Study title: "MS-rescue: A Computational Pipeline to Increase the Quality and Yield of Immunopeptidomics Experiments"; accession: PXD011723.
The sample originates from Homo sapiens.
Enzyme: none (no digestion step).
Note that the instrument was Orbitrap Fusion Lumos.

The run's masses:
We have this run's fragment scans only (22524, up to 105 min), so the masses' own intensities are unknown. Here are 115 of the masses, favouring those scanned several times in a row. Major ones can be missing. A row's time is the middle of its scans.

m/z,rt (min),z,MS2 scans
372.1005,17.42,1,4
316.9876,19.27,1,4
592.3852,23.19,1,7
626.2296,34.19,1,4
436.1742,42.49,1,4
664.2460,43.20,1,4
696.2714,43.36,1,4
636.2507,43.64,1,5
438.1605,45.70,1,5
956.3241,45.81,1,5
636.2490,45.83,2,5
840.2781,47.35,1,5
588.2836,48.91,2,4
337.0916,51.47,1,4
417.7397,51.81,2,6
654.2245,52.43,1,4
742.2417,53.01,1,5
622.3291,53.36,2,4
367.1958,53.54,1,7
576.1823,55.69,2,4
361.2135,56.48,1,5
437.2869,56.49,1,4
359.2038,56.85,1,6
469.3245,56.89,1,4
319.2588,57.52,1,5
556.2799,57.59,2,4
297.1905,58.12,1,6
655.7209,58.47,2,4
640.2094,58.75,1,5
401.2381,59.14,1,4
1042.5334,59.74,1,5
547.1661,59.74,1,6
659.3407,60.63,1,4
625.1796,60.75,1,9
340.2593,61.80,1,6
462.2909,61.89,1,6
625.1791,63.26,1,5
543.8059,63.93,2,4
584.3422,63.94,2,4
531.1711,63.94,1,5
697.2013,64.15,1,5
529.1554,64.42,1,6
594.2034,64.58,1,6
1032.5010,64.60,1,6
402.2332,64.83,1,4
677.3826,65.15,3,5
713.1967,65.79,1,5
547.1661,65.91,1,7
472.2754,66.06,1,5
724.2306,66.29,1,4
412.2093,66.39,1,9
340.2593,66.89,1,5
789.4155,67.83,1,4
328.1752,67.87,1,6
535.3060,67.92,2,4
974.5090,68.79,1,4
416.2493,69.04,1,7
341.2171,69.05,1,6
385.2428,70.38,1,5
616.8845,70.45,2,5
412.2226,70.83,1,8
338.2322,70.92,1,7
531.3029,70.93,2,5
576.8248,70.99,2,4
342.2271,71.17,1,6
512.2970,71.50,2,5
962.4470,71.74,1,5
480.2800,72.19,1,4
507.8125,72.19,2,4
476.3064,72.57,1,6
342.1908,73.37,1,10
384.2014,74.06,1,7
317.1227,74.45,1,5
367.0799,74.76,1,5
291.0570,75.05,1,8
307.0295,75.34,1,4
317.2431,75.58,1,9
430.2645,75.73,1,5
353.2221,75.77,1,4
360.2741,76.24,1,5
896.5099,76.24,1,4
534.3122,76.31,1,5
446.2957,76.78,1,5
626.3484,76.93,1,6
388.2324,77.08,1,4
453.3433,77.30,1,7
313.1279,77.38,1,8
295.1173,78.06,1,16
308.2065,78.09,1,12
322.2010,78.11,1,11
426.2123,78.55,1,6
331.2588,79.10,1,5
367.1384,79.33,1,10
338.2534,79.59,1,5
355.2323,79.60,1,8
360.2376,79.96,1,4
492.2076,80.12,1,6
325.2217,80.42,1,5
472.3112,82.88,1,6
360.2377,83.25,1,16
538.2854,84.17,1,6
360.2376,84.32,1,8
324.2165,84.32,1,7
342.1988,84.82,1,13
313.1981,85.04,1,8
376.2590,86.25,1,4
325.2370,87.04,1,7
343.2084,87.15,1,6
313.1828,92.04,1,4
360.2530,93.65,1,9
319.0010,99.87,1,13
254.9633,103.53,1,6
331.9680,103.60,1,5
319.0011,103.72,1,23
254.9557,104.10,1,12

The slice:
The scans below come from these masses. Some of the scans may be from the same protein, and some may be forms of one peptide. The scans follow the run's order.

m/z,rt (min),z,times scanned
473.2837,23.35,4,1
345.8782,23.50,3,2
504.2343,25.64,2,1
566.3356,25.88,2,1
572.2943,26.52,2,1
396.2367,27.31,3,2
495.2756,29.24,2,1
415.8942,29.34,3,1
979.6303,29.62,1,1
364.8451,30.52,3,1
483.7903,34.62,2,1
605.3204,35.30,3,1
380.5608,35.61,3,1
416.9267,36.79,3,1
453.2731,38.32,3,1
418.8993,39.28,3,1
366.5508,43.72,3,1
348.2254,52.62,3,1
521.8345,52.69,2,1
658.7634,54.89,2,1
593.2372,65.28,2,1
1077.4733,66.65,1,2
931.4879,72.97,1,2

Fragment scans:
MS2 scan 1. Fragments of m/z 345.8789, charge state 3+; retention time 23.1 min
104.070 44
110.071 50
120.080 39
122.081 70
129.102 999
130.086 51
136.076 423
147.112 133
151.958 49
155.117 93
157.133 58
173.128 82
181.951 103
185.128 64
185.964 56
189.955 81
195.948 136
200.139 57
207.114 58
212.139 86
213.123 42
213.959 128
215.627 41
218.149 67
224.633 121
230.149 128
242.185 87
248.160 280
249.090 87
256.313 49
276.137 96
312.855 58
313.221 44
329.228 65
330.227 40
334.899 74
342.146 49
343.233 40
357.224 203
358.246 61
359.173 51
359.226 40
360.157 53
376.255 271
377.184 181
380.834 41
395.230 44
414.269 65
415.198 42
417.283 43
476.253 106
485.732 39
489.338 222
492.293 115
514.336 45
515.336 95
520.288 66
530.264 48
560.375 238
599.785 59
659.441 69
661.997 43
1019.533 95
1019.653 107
Call: KM(ox)TVALKTK
Assignment confidence: 99%
Other contenders: none in contention
From: TBC1 domain family member 23 (TBC1D23, Q9NUY8)
Peak assignments:
* 129.10 = y1-H2O
* 130.09 = y1-NH3
* 147.11 = y1
* 212.14 = b2-CH4SO
* 230.15 = y2-H2O
* 248.16 = y2
* 276.14 = b2
* 313.22 = internal ALK
* 330.23 = y6^2
* 343.23 = internal LKT
* 358.25 = y3-H2O
* 359.17 = b3-H2O
* 359.23 = y3-NH3
* 360.16 = b3-NH3
* 376.26 = y3
* 377.18 = b3
* 414.27 = internal ALKT
* 476.25 = b4
* 489.34 = y4
* 530.26 = b5-NH3
* 560.38 = y5
* 659.44 = y6

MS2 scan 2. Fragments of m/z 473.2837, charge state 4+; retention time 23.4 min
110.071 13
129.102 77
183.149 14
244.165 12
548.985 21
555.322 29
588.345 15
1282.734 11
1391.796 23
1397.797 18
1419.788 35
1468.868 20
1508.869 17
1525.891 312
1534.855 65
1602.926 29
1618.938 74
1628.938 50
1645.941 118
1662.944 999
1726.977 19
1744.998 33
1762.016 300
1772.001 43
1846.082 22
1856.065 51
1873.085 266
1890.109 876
Call: unassigned

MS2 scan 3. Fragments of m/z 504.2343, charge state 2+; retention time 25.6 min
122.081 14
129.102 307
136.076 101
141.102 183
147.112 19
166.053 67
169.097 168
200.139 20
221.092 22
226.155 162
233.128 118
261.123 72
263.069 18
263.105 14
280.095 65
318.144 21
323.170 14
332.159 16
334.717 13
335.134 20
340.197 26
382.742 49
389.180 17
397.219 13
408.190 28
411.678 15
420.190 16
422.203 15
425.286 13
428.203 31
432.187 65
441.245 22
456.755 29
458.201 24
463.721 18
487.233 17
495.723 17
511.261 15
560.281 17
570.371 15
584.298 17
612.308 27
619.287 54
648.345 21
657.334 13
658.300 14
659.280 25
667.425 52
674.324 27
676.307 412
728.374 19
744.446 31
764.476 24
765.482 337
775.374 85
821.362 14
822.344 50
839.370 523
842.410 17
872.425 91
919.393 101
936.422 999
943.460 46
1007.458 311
Call: APYGNPKNM(ox)
Assignment confidence: 99%
Other contenders: none in contention
From: Protein FAM168A (FAM168A, Q92567)
Peak assignments:
* 136.08 = Imm-Y
* 141.10 = a2
* 166.05 = y1
* 169.10 = b2
* 221.09 = internal YG
* 226.16 = internal PK
* 233.13 = internal PY-CO
* 261.12 = internal PY
* 263.07 = y2-NH3
* 280.10 = y2
* 318.14 = internal PYG
* 332.16 = b3
* 335.13 = internal YGN
* 340.20 = internal NPK
* 389.18 = b4
* 397.22 = internal GNPK
* 408.19 = y3
* 411.68 = y7-NH3^2
* 420.19 = y7^2
* 432.19 = internal PYGN
* 441.25 = y4-CH4SO
* 487.23 = y4-H2O
* 495.72 = parent-NH3^2
* 612.31 = y6-CH4SO
* 619.29 = y5
* 657.33 = internal PYGNPK
* 659.28 = y6-NH3
* 676.31 = y6
* 728.37 = b7
* 775.37 = y7-CH4SO
* 822.34 = y7-NH3
* 839.37 = y7
* 842.41 = b8
* 872.43 = y8-CH4SO
* 919.39 = y8-NH3
* 936.42 = y8
* 1007.46 = parent

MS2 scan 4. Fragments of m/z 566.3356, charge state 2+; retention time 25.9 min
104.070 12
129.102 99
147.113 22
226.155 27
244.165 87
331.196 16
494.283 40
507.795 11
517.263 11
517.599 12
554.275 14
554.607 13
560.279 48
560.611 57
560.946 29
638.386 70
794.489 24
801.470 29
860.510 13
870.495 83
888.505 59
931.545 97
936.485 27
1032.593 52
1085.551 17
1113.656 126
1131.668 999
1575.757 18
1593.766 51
Call: VTHRPPLSPK
Assignment confidence: 99%
Other contenders: none in contention
From: Ribonucleoprotein PTB-binding 1 (RAVER1, Q8IY67)
Peak assignments:
* 129.10 = y1-H2O
* 147.11 = y1
* 226.16 = y2-H2O
* 244.17 = y2
* 331.20 = y3
* 494.28 = b4
* 507.80 = y9-H2O^2
* 638.39 = y6
* 794.49 = y7
* 801.47 = b7
* 860.51 = a8
* 870.50 = b8-H2O
* 888.51 = b8
* 931.55 = y8
* 1032.59 = y9
* 1131.67 = parent

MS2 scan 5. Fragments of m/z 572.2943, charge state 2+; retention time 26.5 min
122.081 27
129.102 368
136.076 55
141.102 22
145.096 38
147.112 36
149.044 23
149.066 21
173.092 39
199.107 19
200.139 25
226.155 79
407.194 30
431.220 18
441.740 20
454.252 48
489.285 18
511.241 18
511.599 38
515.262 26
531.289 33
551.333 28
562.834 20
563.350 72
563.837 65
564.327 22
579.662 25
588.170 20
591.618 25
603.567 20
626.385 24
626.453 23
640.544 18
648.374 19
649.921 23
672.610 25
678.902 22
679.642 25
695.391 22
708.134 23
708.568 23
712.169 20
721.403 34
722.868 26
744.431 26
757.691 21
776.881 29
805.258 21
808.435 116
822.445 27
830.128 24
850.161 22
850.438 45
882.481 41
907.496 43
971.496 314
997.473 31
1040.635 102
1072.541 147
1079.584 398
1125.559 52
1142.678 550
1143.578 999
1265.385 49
Call: ATYSGRTIM(ox)K
Assignment confidence: 99%
Other contenders: none in contention
From: BCL-6 corepressor (BCOR, Q6W2J9)
Peak assignments:
* 129.10 = y1-H2O
* 136.08 = Imm-Y
* 145.10 = a2
* 147.11 = y1
* 173.09 = b2
* 721.40 = y6
* 744.43 = y7-CH4SO
* 808.44 = y7
* 822.45 = a8
* 850.44 = b8
* 907.50 = y8-CH4SO
* 971.50 = y8
* 997.47 = b9
* 1072.54 = y9
* 1143.58 = parent

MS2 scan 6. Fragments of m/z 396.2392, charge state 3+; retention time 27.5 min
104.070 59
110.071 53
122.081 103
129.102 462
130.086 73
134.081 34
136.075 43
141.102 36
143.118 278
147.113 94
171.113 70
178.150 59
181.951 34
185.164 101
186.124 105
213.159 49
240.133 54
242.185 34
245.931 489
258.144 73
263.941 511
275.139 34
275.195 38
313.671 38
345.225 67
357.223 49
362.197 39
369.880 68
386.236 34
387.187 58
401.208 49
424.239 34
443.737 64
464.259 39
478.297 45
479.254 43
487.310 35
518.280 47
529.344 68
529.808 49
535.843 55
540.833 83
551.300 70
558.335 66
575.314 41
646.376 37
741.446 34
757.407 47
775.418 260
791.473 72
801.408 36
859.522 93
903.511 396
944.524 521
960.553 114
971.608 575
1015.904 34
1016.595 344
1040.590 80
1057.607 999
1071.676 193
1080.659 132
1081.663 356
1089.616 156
Call: AVIKEKIEEK
Assignment confidence: 99%
Other contenders: none in contention
From: Eukaryotic translation initiation factor 2 subunit 1 (EIF2S1, P05198)
Peak assignments:
* 129.10 = y1-H2O
* 130.09 = y1-NH3
* 143.12 = a2
* 147.11 = y1
* 171.11 = b2
* 258.14 = y2-H2O
* 386.24 = internal KEK
* 387.19 = y3-H2O
* 518.28 = y4
* 558.34 = y9^2
* 646.38 = y5
* 757.41 = y6-H2O
* 775.42 = y6
* 903.51 = y7
* 1016.60 = y8
* 1040.59 = b9

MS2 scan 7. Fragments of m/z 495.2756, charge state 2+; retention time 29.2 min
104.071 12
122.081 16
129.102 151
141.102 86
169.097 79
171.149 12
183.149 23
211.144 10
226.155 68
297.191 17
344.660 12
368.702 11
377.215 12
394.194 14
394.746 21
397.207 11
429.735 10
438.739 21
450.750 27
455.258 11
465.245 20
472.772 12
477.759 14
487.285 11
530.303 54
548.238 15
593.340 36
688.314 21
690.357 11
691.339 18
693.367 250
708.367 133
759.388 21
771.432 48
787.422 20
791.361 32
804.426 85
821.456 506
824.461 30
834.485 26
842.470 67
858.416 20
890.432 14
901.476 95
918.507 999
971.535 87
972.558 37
Call: APIDKKGNF
Assignment confidence: 99%
Other contenders: none in contention
From: Myosin regulatory light chain 12A (MYL12A, P19105) (or a close relative)
Peak assignments:
* 141.10 = a2
* 169.10 = b2
* 183.15 = internal PI-CO
* 211.14 = internal PI
* 397.21 = b4
* 450.75 = y8-H2O^2
* 465.25 = y4
* 593.34 = y5
* 690.36 = y6-H2O
* 691.34 = y6-NH3
* 708.37 = y6
* 804.43 = y7-NH3
* 821.46 = y7
* 824.46 = b8
* 901.48 = y8-NH3
* 918.51 = y8

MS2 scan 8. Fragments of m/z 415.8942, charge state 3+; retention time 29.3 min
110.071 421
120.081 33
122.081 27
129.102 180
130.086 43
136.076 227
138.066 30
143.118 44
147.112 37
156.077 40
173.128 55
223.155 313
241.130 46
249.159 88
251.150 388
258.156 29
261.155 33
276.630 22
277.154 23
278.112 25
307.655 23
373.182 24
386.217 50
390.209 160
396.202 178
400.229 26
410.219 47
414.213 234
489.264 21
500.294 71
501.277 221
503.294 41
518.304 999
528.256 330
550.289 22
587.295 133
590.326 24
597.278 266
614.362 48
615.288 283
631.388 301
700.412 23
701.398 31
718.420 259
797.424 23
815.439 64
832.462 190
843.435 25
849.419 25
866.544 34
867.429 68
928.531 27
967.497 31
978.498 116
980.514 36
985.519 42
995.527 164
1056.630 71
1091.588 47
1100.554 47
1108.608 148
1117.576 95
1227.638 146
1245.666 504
Call: HLYNSLTRNK
Assignment confidence: 99%
Other contenders: none in contention
From: Cysteine--tRNA ligase, cytoplasmic (CARS1, P49589)
Peak assignments:
* 110.07 = Imm-H
* 129.10 = y1-H2O
* 130.09 = y1-NH3
* 136.08 = Imm-Y
* 147.11 = y1
* 223.16 = a2
* 249.16 = internal LY-CO
* 251.15 = b2
* 258.16 = internal TR
* 261.16 = y2
* 277.15 = internal LY
* 278.11 = internal YN
* 386.22 = a3
* 396.20 = b3-H2O
* 400.23 = y3-NH3
* 410.22 = parent-NH3^3
* 414.21 = b3
* 489.26 = y8-H2O^2
* 500.29 = y4-H2O
* 501.28 = y4-NH3
* 518.30 = y4
* 528.26 = b4
* 550.29 = b9^2
* 587.30 = a5
* 597.28 = b5-H2O
* 614.36 = y5-NH3
* 615.29 = b5
* 631.39 = y5
* 700.41 = y6-H2O
* 701.40 = y6-NH3
* 718.42 = y6
* 815.44 = y7-NH3
* 832.46 = y7
* 978.50 = y8-NH3
* 985.52 = b8
* 995.53 = y8
* 1091.59 = y9-NH3
* 1108.61 = y9
* 1245.67 = parent

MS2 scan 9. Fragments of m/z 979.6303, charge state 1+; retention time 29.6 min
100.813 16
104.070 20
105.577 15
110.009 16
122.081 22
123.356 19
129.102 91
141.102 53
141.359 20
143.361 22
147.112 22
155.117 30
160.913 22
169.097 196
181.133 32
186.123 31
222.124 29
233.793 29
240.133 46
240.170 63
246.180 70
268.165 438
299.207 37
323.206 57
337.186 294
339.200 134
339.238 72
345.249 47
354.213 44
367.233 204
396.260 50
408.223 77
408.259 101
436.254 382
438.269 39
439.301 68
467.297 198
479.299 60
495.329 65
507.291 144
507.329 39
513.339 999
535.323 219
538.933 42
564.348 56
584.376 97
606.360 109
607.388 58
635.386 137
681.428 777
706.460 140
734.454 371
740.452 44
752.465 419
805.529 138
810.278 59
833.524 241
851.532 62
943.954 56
Call: KVAPAPAVVK
Assignment confidence: 99%
Other contenders: none in contention
From: Large ribosomal subunit protein eL8 (RPL7A, P62424)
Peak assignments:
* 129.10 = y1-H2O
* 141.10 = internal AP-CO
* 147.11 = y1
* 169.10 = internal AP
* 240.13 = internal APA
* 246.18 = y2
* 268.17 = internal VAP
* 299.21 = b3
* 337.19 = internal APAP
* 339.20 = internal VAPA
* 345.25 = y3
* 367.23 = internal PAVV
* 396.26 = b4
* 436.25 = internal PAPAV
* 439.30 = a5
* 467.30 = b5
* 513.34 = y5
* 535.32 = internal PAPAVV
* 564.35 = b6
* 584.38 = y6
* 607.39 = a7
* 635.39 = b7
* 681.43 = y7
* 706.46 = a8
* 734.45 = b8
* 752.47 = y8
* 805.53 = a9
* 833.52 = b9
* 851.53 = y9

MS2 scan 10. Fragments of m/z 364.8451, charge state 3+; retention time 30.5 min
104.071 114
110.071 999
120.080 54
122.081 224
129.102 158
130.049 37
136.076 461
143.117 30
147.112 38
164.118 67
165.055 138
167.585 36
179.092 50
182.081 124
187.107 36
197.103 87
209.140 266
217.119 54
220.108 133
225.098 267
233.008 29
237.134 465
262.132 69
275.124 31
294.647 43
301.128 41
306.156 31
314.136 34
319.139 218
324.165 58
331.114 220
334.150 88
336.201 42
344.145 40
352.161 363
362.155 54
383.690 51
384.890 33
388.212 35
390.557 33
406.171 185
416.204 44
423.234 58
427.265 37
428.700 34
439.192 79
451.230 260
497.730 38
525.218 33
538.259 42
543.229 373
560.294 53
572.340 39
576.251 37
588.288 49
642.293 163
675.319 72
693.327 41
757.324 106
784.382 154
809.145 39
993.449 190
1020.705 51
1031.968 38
Call: VHVDVHSHY
Assignment confidence: 99%
Other contenders: none in contention
From: Fanconi anemia group I protein (FANCI, Q9NVI1)
Peak assignments:
* 110.07 = Imm-H
* 136.08 = Imm-Y
* 182.08 = y1
* 197.10 = internal HS-CO
* 209.14 = a2
* 225.10 = internal HS
* 237.13 = b2
* 301.13 = y2-H2O
* 306.16 = internal VHS-H2O
* 319.14 = y2
* 324.17 = internal VHS
* 336.20 = b3
* 344.15 = internal HSH-H2O
* 352.16 = internal HVD
* 362.16 = internal HSH
* 406.17 = y3
* 423.23 = a4
* 428.70 = y7^2
* 439.19 = internal DVHS
* 451.23 = b4
* 525.22 = y4-H2O
* 543.23 = y4
* 642.29 = y5
* 757.32 = y6
* 993.45 = y8

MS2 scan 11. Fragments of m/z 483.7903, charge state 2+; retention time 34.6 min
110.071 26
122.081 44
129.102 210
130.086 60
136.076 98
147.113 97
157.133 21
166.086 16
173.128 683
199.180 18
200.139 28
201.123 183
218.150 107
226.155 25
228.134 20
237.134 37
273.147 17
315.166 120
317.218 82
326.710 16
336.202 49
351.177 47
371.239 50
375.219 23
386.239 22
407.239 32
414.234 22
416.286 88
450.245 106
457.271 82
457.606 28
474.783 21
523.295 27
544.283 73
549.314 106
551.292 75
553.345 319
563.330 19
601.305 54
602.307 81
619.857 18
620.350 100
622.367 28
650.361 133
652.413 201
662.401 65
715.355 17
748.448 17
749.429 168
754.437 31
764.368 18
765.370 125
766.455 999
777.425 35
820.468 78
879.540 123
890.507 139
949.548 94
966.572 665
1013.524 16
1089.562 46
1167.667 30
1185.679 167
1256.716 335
Call: SLNVHVVAK
Assignment confidence: 99%
Other contenders: none in contention
From: tRNA (cytosine(38)-C(5))-methyltransferase (TRDMT1, O14717)
Peak assignments:
* 110.07 = Imm-H
* 129.10 = y1-H2O
* 130.09 = y1-NH3
* 147.11 = y1
* 173.13 = a2
* 200.14 = y2-H2O
* 201.12 = b2
* 218.15 = y2
* 228.13 = internal LN
* 237.13 = internal VH
* 315.17 = b3
* 317.22 = y3
* 326.71 = y6^2
* 336.20 = internal VHV
* 351.18 = internal NVH
* 375.22 = b7^2
* 386.24 = a4
* 407.24 = internal HVVA
* 414.23 = b4
* 416.29 = y4
* 450.25 = internal NVHV
* 474.78 = parent-H2O^2
* 523.30 = a5
* 551.29 = b5
* 553.35 = y5
* 622.37 = a6
* 650.36 = b6
* 652.41 = y6
* 749.43 = b7
* 766.46 = y7
* 820.47 = b8
* 879.54 = y8
* 966.57 = parent

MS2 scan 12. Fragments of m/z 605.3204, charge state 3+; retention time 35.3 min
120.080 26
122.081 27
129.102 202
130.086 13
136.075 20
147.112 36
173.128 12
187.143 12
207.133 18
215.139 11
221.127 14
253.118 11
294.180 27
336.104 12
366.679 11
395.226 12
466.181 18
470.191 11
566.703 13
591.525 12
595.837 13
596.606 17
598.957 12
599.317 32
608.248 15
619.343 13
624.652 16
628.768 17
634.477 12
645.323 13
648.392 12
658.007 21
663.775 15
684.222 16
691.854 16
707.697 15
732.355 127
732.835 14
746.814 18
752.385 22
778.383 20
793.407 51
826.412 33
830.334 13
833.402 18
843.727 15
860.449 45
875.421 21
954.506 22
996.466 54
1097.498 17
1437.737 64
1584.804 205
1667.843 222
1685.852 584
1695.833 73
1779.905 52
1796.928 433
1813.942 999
Call: KTFNSTFKKSSYTFK
Assignment confidence: 99%
Other contenders: none in contention
From: Neuropilin and tolloid-like protein 2 (NETO2, Q8NC67)
Peak assignments:
* 120.08 = Imm-F
* 129.10 = y1-H2O
* 130.09 = y1-NH3
* 136.08 = Imm-Y
* 147.11 = y1
* 294.18 = y2
* 366.68 = y6^2
* 395.23 = y3
* 599.32 = parent-H2O^3
* 645.32 = y5
* 732.36 = y6
* 752.39 = b13-NH3^2
* 826.41 = b7
* 860.45 = y7
* 954.51 = b8
* 1437.74 = y12
* 1584.80 = y13
* 1667.84 = b14
* 1685.85 = y14
* 1813.94 = parent

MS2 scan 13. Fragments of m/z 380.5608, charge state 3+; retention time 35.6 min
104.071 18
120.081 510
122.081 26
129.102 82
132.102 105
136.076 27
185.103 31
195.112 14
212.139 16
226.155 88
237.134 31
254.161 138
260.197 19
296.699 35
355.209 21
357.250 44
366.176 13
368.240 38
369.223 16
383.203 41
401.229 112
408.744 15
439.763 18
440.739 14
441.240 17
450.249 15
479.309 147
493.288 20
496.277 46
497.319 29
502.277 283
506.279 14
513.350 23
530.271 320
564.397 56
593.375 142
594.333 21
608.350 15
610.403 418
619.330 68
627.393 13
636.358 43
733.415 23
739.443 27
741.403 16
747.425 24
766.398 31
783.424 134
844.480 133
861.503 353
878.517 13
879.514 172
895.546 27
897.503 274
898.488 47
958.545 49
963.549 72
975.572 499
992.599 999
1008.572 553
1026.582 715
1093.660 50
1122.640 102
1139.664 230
Call: FPREPRPKL
Assignment confidence: 99%
Other contenders: none in contention
From: mRNA decay activator protein ZFP36L2 (ZFP36L2, P47974)
Peak assignments:
* 120.08 = Imm-F
* 132.10 = y1
* 226.16 = internal PK
* 254.16 = internal PR
* 260.20 = y2
* 357.25 = y3
* 383.20 = internal PRE
* 401.23 = b3
* 439.76 = y7-NH3^2
* 440.74 = b7^2
* 479.31 = internal PRPK
* 496.28 = b8-NH3^2
* 502.28 = a4
* 513.35 = y4
* 530.27 = b4
* 593.38 = y5-NH3
* 610.40 = y5
* 636.36 = internal PREPR
* 739.44 = y6
* 766.40 = b6-NH3
* 783.42 = b6
* 878.52 = y7-NH3
* 895.55 = y7
* 975.57 = y8-NH3
* 992.60 = y8
* 1008.57 = b8
* 1139.66 = parent

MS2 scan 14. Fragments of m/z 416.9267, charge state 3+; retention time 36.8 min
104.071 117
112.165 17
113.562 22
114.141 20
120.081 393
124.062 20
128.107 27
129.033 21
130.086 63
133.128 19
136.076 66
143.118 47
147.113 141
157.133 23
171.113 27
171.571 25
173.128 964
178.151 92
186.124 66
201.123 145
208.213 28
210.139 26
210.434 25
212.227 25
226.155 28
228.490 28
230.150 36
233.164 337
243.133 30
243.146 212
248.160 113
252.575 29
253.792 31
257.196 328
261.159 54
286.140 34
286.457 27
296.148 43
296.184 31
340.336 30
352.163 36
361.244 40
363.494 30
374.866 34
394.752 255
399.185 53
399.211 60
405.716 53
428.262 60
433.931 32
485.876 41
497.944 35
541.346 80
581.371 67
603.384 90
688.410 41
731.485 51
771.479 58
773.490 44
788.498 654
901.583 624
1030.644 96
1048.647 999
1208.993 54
Call: SLFLGKNKITK
Assignment confidence: 99%
Other contenders: none in contention
From: Protein phosphatase 1 regulatory subunit 7 (PPP1R7, Q15435)
Peak assignments:
* 120.08 = Imm-F
* 130.09 = y1-NH3
* 143.12 = internal LG-CO
* 147.11 = y1
* 171.11 = internal LG
* 173.13 = a2
* 186.12 = internal GK
* 201.12 = b2
* 230.15 = y2-H2O
* 233.16 = internal LF-CO
* 243.15 = internal KN
* 248.16 = y2
* 261.16 = internal LF
* 361.24 = y3
* 394.75 = y7^2
* 428.26 = internal GKNK
* 581.37 = y10^2
* 603.38 = y5
* 771.48 = y7-NH3
* 788.50 = y7
* 901.58 = y8
* 1030.64 = y9-H2O
* 1048.65 = y9

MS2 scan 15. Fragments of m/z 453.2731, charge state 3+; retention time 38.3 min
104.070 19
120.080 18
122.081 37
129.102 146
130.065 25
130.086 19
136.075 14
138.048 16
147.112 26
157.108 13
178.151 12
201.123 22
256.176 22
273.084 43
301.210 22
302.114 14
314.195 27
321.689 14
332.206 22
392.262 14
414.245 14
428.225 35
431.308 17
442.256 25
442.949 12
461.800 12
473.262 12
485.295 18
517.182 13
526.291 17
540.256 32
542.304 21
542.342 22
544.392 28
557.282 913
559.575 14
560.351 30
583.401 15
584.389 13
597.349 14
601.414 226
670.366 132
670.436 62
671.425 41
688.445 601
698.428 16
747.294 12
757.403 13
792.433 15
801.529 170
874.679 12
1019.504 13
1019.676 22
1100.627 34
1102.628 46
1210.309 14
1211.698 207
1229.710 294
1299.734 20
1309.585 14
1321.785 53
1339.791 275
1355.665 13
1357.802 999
Call: RVWDISGLRKK
Assignment confidence: 99%
Other contenders: none in contention
From: Coatomer subunit alpha (COPA, P53621)
Peak assignments:
* 120.08 = b2-NH3^2
* 129.10 = y1-H2O
* 130.09 = y1-NH3
* 147.11 = y1
* 201.12 = internal IS
* 256.18 = b2
* 301.21 = y5^2
* 302.11 = internal WD
* 392.26 = y7-H2O^2
* 414.25 = internal SGLR
* 431.31 = y3
* 442.26 = b3
* 540.26 = b4-NH3
* 542.30 = b9^2
* 544.39 = y4
* 557.28 = b4
* 584.39 = y5-NH3
* 597.35 = b10-H2O^2
* 601.41 = y5
* 670.37 = b5
* 670.44 = y6-H2O
* 688.45 = y6
* 757.40 = b6
* 801.53 = y7
* 1102.63 = y9
* 1211.70 = b10
* 1357.80 = parent

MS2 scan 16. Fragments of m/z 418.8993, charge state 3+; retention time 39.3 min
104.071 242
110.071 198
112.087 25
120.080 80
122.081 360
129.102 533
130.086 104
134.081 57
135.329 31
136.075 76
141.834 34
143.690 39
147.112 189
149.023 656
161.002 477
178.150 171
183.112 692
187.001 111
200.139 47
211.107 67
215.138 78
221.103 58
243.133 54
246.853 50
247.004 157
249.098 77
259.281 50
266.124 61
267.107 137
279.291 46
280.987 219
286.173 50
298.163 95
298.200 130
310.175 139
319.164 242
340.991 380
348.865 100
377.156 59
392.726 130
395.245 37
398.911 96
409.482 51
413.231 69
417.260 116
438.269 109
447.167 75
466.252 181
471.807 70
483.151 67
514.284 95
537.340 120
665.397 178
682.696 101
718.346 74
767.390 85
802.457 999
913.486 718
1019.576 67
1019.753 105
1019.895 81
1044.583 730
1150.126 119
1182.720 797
Call: (pyro)-QVLEHQVKYK
Assignment confidence: 99%
Other contenders: none in contention
From: Exportin-T (XPOT, O43592)
Peak assignments:
* 110.07 = Imm-H
* 129.10 = y1-H2O
* 130.09 = y1-NH3
* 136.08 = Imm-Y
* 147.11 = y1
* 183.11 = a2
* 211.11 = b2
* 215.14 = internal LE-CO
* 243.13 = internal LE
* 249.10 = internal EH-H2O
* 266.12 = internal HQ
* 267.11 = internal EH
* 310.18 = y2
* 348.87 = y8^3
* 438.27 = y3
* 466.25 = y7^2
* 514.28 = y8-NH3^2
* 537.34 = y4
* 665.40 = y5
* 718.35 = b6
* 802.46 = y6
* 913.49 = y7-H2O
* 1044.58 = y8

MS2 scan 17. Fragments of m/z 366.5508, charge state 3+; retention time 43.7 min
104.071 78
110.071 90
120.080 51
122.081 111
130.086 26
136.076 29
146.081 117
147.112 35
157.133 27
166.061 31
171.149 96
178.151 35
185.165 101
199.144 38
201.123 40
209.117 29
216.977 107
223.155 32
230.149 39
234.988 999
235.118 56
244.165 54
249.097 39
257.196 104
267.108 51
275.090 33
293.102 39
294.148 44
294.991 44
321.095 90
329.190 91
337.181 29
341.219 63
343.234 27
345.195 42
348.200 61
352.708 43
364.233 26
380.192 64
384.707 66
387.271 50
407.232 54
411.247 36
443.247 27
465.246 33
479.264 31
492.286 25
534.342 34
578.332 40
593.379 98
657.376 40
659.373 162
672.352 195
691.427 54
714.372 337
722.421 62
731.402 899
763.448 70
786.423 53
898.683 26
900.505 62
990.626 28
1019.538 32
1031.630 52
Call: IVVEHIIM(ox)K
Assignment confidence: 90%
Other contenders: none in contention
From: Transmembrane protein 33 (TMEM33, P57088)
Peak assignments:
* 110.07 = Imm-H
* 130.09 = y1-NH3
* 147.11 = y1
* 185.17 = a2
* 230.15 = y2-CH4SO
* 294.15 = y2
* 329.19 = y5^2
* 343.23 = y3-CH4SO
* 384.71 = y6-H2O^2
* 407.23 = y3
* 411.25 = y7-CH4SO^2
* 443.25 = y7^2
* 578.33 = b5
* 593.38 = y5-CH4SO
* 657.38 = y5
* 691.43 = b6
* 722.42 = y6-CH4SO
* 786.42 = y6

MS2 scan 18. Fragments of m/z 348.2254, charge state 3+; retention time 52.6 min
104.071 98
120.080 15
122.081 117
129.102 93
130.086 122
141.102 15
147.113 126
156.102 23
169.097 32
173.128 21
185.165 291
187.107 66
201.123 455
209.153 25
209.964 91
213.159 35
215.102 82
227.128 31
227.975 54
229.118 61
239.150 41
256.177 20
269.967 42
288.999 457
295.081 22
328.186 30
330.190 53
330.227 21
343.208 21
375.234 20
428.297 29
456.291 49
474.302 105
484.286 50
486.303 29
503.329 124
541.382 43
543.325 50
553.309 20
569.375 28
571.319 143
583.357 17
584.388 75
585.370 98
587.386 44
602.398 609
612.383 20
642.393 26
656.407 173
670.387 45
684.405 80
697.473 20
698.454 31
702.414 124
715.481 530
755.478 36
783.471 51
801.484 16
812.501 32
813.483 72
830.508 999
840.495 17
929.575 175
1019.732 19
Call: LVDIVRSLK
Assignment confidence: 99%
Other contenders: none in contention
From: Fatty acid desaturase 3 (FADS3, Q9Y5Q0)
Peak assignments:
* 129.10 = y1-H2O
* 130.09 = y1-NH3
* 147.11 = y1
* 173.13 = internal SL-CO
* 185.17 = a2
* 187.11 = internal VD-CO
* 201.12 = internal SL
* 213.16 = b2
* 215.10 = internal VD
* 229.12 = internal DI
* 256.18 = internal VR
* 328.19 = b3
* 343.21 = internal VRS
* 456.29 = y8-H2O^2
* 484.29 = internal DIVR
* 486.30 = y4-NH3
* 503.33 = y4
* 584.39 = y5-H2O
* 585.37 = y5-NH3
* 602.40 = y5
* 697.47 = y6-H2O
* 698.45 = y6-NH3
* 715.48 = y6
* 755.48 = a7
* 783.47 = b7
* 812.50 = y7-H2O
* 813.48 = y7-NH3
* 830.51 = y7
* 929.58 = y8

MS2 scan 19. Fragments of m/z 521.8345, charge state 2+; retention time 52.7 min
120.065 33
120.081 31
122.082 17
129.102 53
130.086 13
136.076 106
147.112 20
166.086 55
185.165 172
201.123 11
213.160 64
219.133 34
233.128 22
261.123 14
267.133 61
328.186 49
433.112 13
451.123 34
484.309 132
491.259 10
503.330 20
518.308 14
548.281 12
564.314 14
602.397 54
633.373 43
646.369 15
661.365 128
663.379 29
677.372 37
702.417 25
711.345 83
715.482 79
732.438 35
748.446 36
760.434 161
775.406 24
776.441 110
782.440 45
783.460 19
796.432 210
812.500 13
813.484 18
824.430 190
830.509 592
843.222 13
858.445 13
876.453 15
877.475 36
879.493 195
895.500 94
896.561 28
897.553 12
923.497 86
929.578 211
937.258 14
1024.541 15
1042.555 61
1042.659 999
Same neutral mass as scan 18, in a different charge state and at about the same time. The peaks in common include that scan's b2, b3, y1, y4, y5, y6, y7 and y8.
Call: LVDIVRSLK
Assignment confidence: 98%
Other contenders: none in contention
From: Fatty acid desaturase 3 (FADS3, Q9Y5Q0)
Peak assignments:
* 129.10 = y1-H2O
* 130.09 = y1-NH3
* 147.11 = y1
* 185.17 = a2
* 213.16 = b2
* 328.19 = b3
* 503.33 = y4
* 602.40 = y5
* 715.48 = y6
* 812.50 = y7-H2O
* 813.48 = y7-NH3
* 830.51 = y7
* 896.56 = b8
* 929.58 = y8
* 1042.66 = parent

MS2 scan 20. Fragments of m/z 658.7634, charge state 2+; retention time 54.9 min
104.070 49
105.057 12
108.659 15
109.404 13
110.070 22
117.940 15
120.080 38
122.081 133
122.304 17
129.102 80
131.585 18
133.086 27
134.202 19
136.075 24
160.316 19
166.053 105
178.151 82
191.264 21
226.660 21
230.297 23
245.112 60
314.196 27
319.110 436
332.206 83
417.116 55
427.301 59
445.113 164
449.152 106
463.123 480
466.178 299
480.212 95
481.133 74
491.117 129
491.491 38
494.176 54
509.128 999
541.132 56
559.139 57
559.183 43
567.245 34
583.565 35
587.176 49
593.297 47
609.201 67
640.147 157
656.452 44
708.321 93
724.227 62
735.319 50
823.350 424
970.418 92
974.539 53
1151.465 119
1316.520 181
Call: none found

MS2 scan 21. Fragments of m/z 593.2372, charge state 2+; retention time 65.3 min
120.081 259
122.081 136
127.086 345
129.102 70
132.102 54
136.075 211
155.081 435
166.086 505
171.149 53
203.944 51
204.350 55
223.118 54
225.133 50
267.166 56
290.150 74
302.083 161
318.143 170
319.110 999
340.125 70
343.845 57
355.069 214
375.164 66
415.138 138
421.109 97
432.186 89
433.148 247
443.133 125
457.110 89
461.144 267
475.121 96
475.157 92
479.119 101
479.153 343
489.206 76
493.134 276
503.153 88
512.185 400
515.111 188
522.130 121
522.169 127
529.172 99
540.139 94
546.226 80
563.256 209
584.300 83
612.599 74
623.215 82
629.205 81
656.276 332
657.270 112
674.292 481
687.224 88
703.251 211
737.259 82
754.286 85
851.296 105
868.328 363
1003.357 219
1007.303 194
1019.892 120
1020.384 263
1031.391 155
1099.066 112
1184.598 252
Call: GPYMPQC(cam)DAF
Assignment confidence: 85%
Other contenders: none in contention
From: Thyroglobulin (TG, P01266)
Peak assignments:
* 120.08 = Imm-F
* 127.09 = a2
* 136.08 = Imm-Y
* 155.08 = b2
* 166.09 = y1
* 290.15 = a3
* 318.14 = b3
* 475.16 = internal QC(cam)DA
* 512.19 = y4
* 623.22 = y5-NH3
* 656.28 = b6-H2O
* 657.27 = b6-NH3
* 674.29 = b6
* 851.30 = y7-NH3
* 868.33 = y7
* 1003.36 = b9-NH3
* 1020.38 = b9
* 1031.39 = y8

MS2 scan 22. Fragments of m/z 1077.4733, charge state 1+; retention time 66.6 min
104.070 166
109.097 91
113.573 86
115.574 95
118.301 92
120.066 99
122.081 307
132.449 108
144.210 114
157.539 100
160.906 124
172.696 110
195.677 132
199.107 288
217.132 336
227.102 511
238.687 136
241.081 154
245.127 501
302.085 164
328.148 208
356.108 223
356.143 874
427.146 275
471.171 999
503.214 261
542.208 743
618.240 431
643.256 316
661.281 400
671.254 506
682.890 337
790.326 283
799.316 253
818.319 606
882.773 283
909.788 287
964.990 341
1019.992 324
Call: FPEEDAEQL
Assignment confidence: 95%
Other contenders: none in contention
From: Histone-lysine N-methyltransferase 2C (KMT2C, Q8NEZ4)
Peak assignments:
* 217.13 = a2
* 245.13 = b2
* 356.14 = internal PEE
* 471.17 = internal PEED
* 503.21 = b4
* 542.21 = internal PEEDA
* 618.24 = b5
* 671.25 = b6-H2O
* 790.33 = a7
* 818.32 = b7

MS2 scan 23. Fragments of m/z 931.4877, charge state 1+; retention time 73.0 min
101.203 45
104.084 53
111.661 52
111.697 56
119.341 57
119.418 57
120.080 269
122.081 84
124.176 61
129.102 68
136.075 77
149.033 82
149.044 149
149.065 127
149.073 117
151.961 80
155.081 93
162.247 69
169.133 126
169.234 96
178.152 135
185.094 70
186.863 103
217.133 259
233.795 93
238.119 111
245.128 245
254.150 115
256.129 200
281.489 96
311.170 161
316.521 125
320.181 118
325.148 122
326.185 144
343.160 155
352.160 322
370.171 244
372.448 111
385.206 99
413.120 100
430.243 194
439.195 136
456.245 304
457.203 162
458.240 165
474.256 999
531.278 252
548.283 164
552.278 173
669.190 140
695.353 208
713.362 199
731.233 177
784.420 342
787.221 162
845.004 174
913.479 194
Call: FPVGGPGTSL
Assignment confidence: 99%
Other contenders: none in contention
From: Cysteine--tRNA ligase, cytoplasmic (CARS1, P49589)
Peak assignments:
* 120.08 = Imm-F
* 217.13 = a2
* 238.12 = internal PGT-H2O
* 245.13 = b2
* 254.15 = internal PVG
* 256.13 = internal PGT
* 311.17 = internal PVGG
* 320.18 = y3
* 343.16 = internal PGTS
* 430.24 = a5
* 456.25 = y5-H2O
* 458.24 = b5
* 474.26 = y5
* 531.28 = y6
* 695.35 = b8-H2O
* 713.36 = b8
* 784.42 = y9
* 913.48 = parent-H2O

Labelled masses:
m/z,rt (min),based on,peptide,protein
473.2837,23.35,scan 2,unassigned,-
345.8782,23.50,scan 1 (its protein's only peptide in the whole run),KM(ox)TVALKTK,TBC1D23 (rests on one peptide)
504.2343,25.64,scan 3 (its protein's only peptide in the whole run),APYGNPKNM(ox),FAM168A (rests on one peptide)
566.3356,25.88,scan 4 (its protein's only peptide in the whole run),VTHRPPLSPK,RAVER1 (rests on one peptide)
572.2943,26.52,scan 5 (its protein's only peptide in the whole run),ATYSGRTIM(ox)K,BCOR (rests on one peptide)
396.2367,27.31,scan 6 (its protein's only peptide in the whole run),AVIKEKIEEK,EIF2S1 (rests on one peptide)
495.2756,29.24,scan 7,APIDKKGNF,MYL12A (or a close relative)
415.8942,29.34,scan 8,HLYNSLTRNK,CARS1
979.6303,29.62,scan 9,KVAPAPAVVK,RPL7A
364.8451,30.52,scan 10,VHVDVHSHY,FANCI
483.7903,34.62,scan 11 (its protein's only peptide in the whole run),SLNVHVVAK,TRDMT1 (rests on one peptide)
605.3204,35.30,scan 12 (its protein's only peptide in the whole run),KTFNSTFKKSSYTFK,NETO2 (rests on one peptide)
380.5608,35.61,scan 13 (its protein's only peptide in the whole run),FPREPRPKL,ZFP36L2 (rests on one peptide)
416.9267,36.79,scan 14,SLFLGKNKITK,PPP1R7
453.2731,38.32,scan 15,RVWDISGLRKK,COPA
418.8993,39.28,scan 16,(pyro)-QVLEHQVKYK,XPOT
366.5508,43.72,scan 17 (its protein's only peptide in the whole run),IVVEHIIM(ox)K,TMEM33 (rests on one peptide)
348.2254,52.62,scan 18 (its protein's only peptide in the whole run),LVDIVRSLK,FADS3 (rests on one peptide)
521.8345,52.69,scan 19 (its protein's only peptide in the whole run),LVDIVRSLK,FADS3 (rests on one peptide)
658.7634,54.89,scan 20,unassigned,-
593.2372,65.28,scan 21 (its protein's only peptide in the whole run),GPYMPQC(cam)DAF,TG (rests on one peptide)
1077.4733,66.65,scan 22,FPEEDAEQL,KMT2C
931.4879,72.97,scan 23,FPVGGPGTSL,CARS1

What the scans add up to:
- Scans 8 and 23: 2 peptides of Cysteine--tRNA ligase, cytoplasmic (CARS1, P49589). These scans cover residues 30-39 and 569-578 of its 748 residues.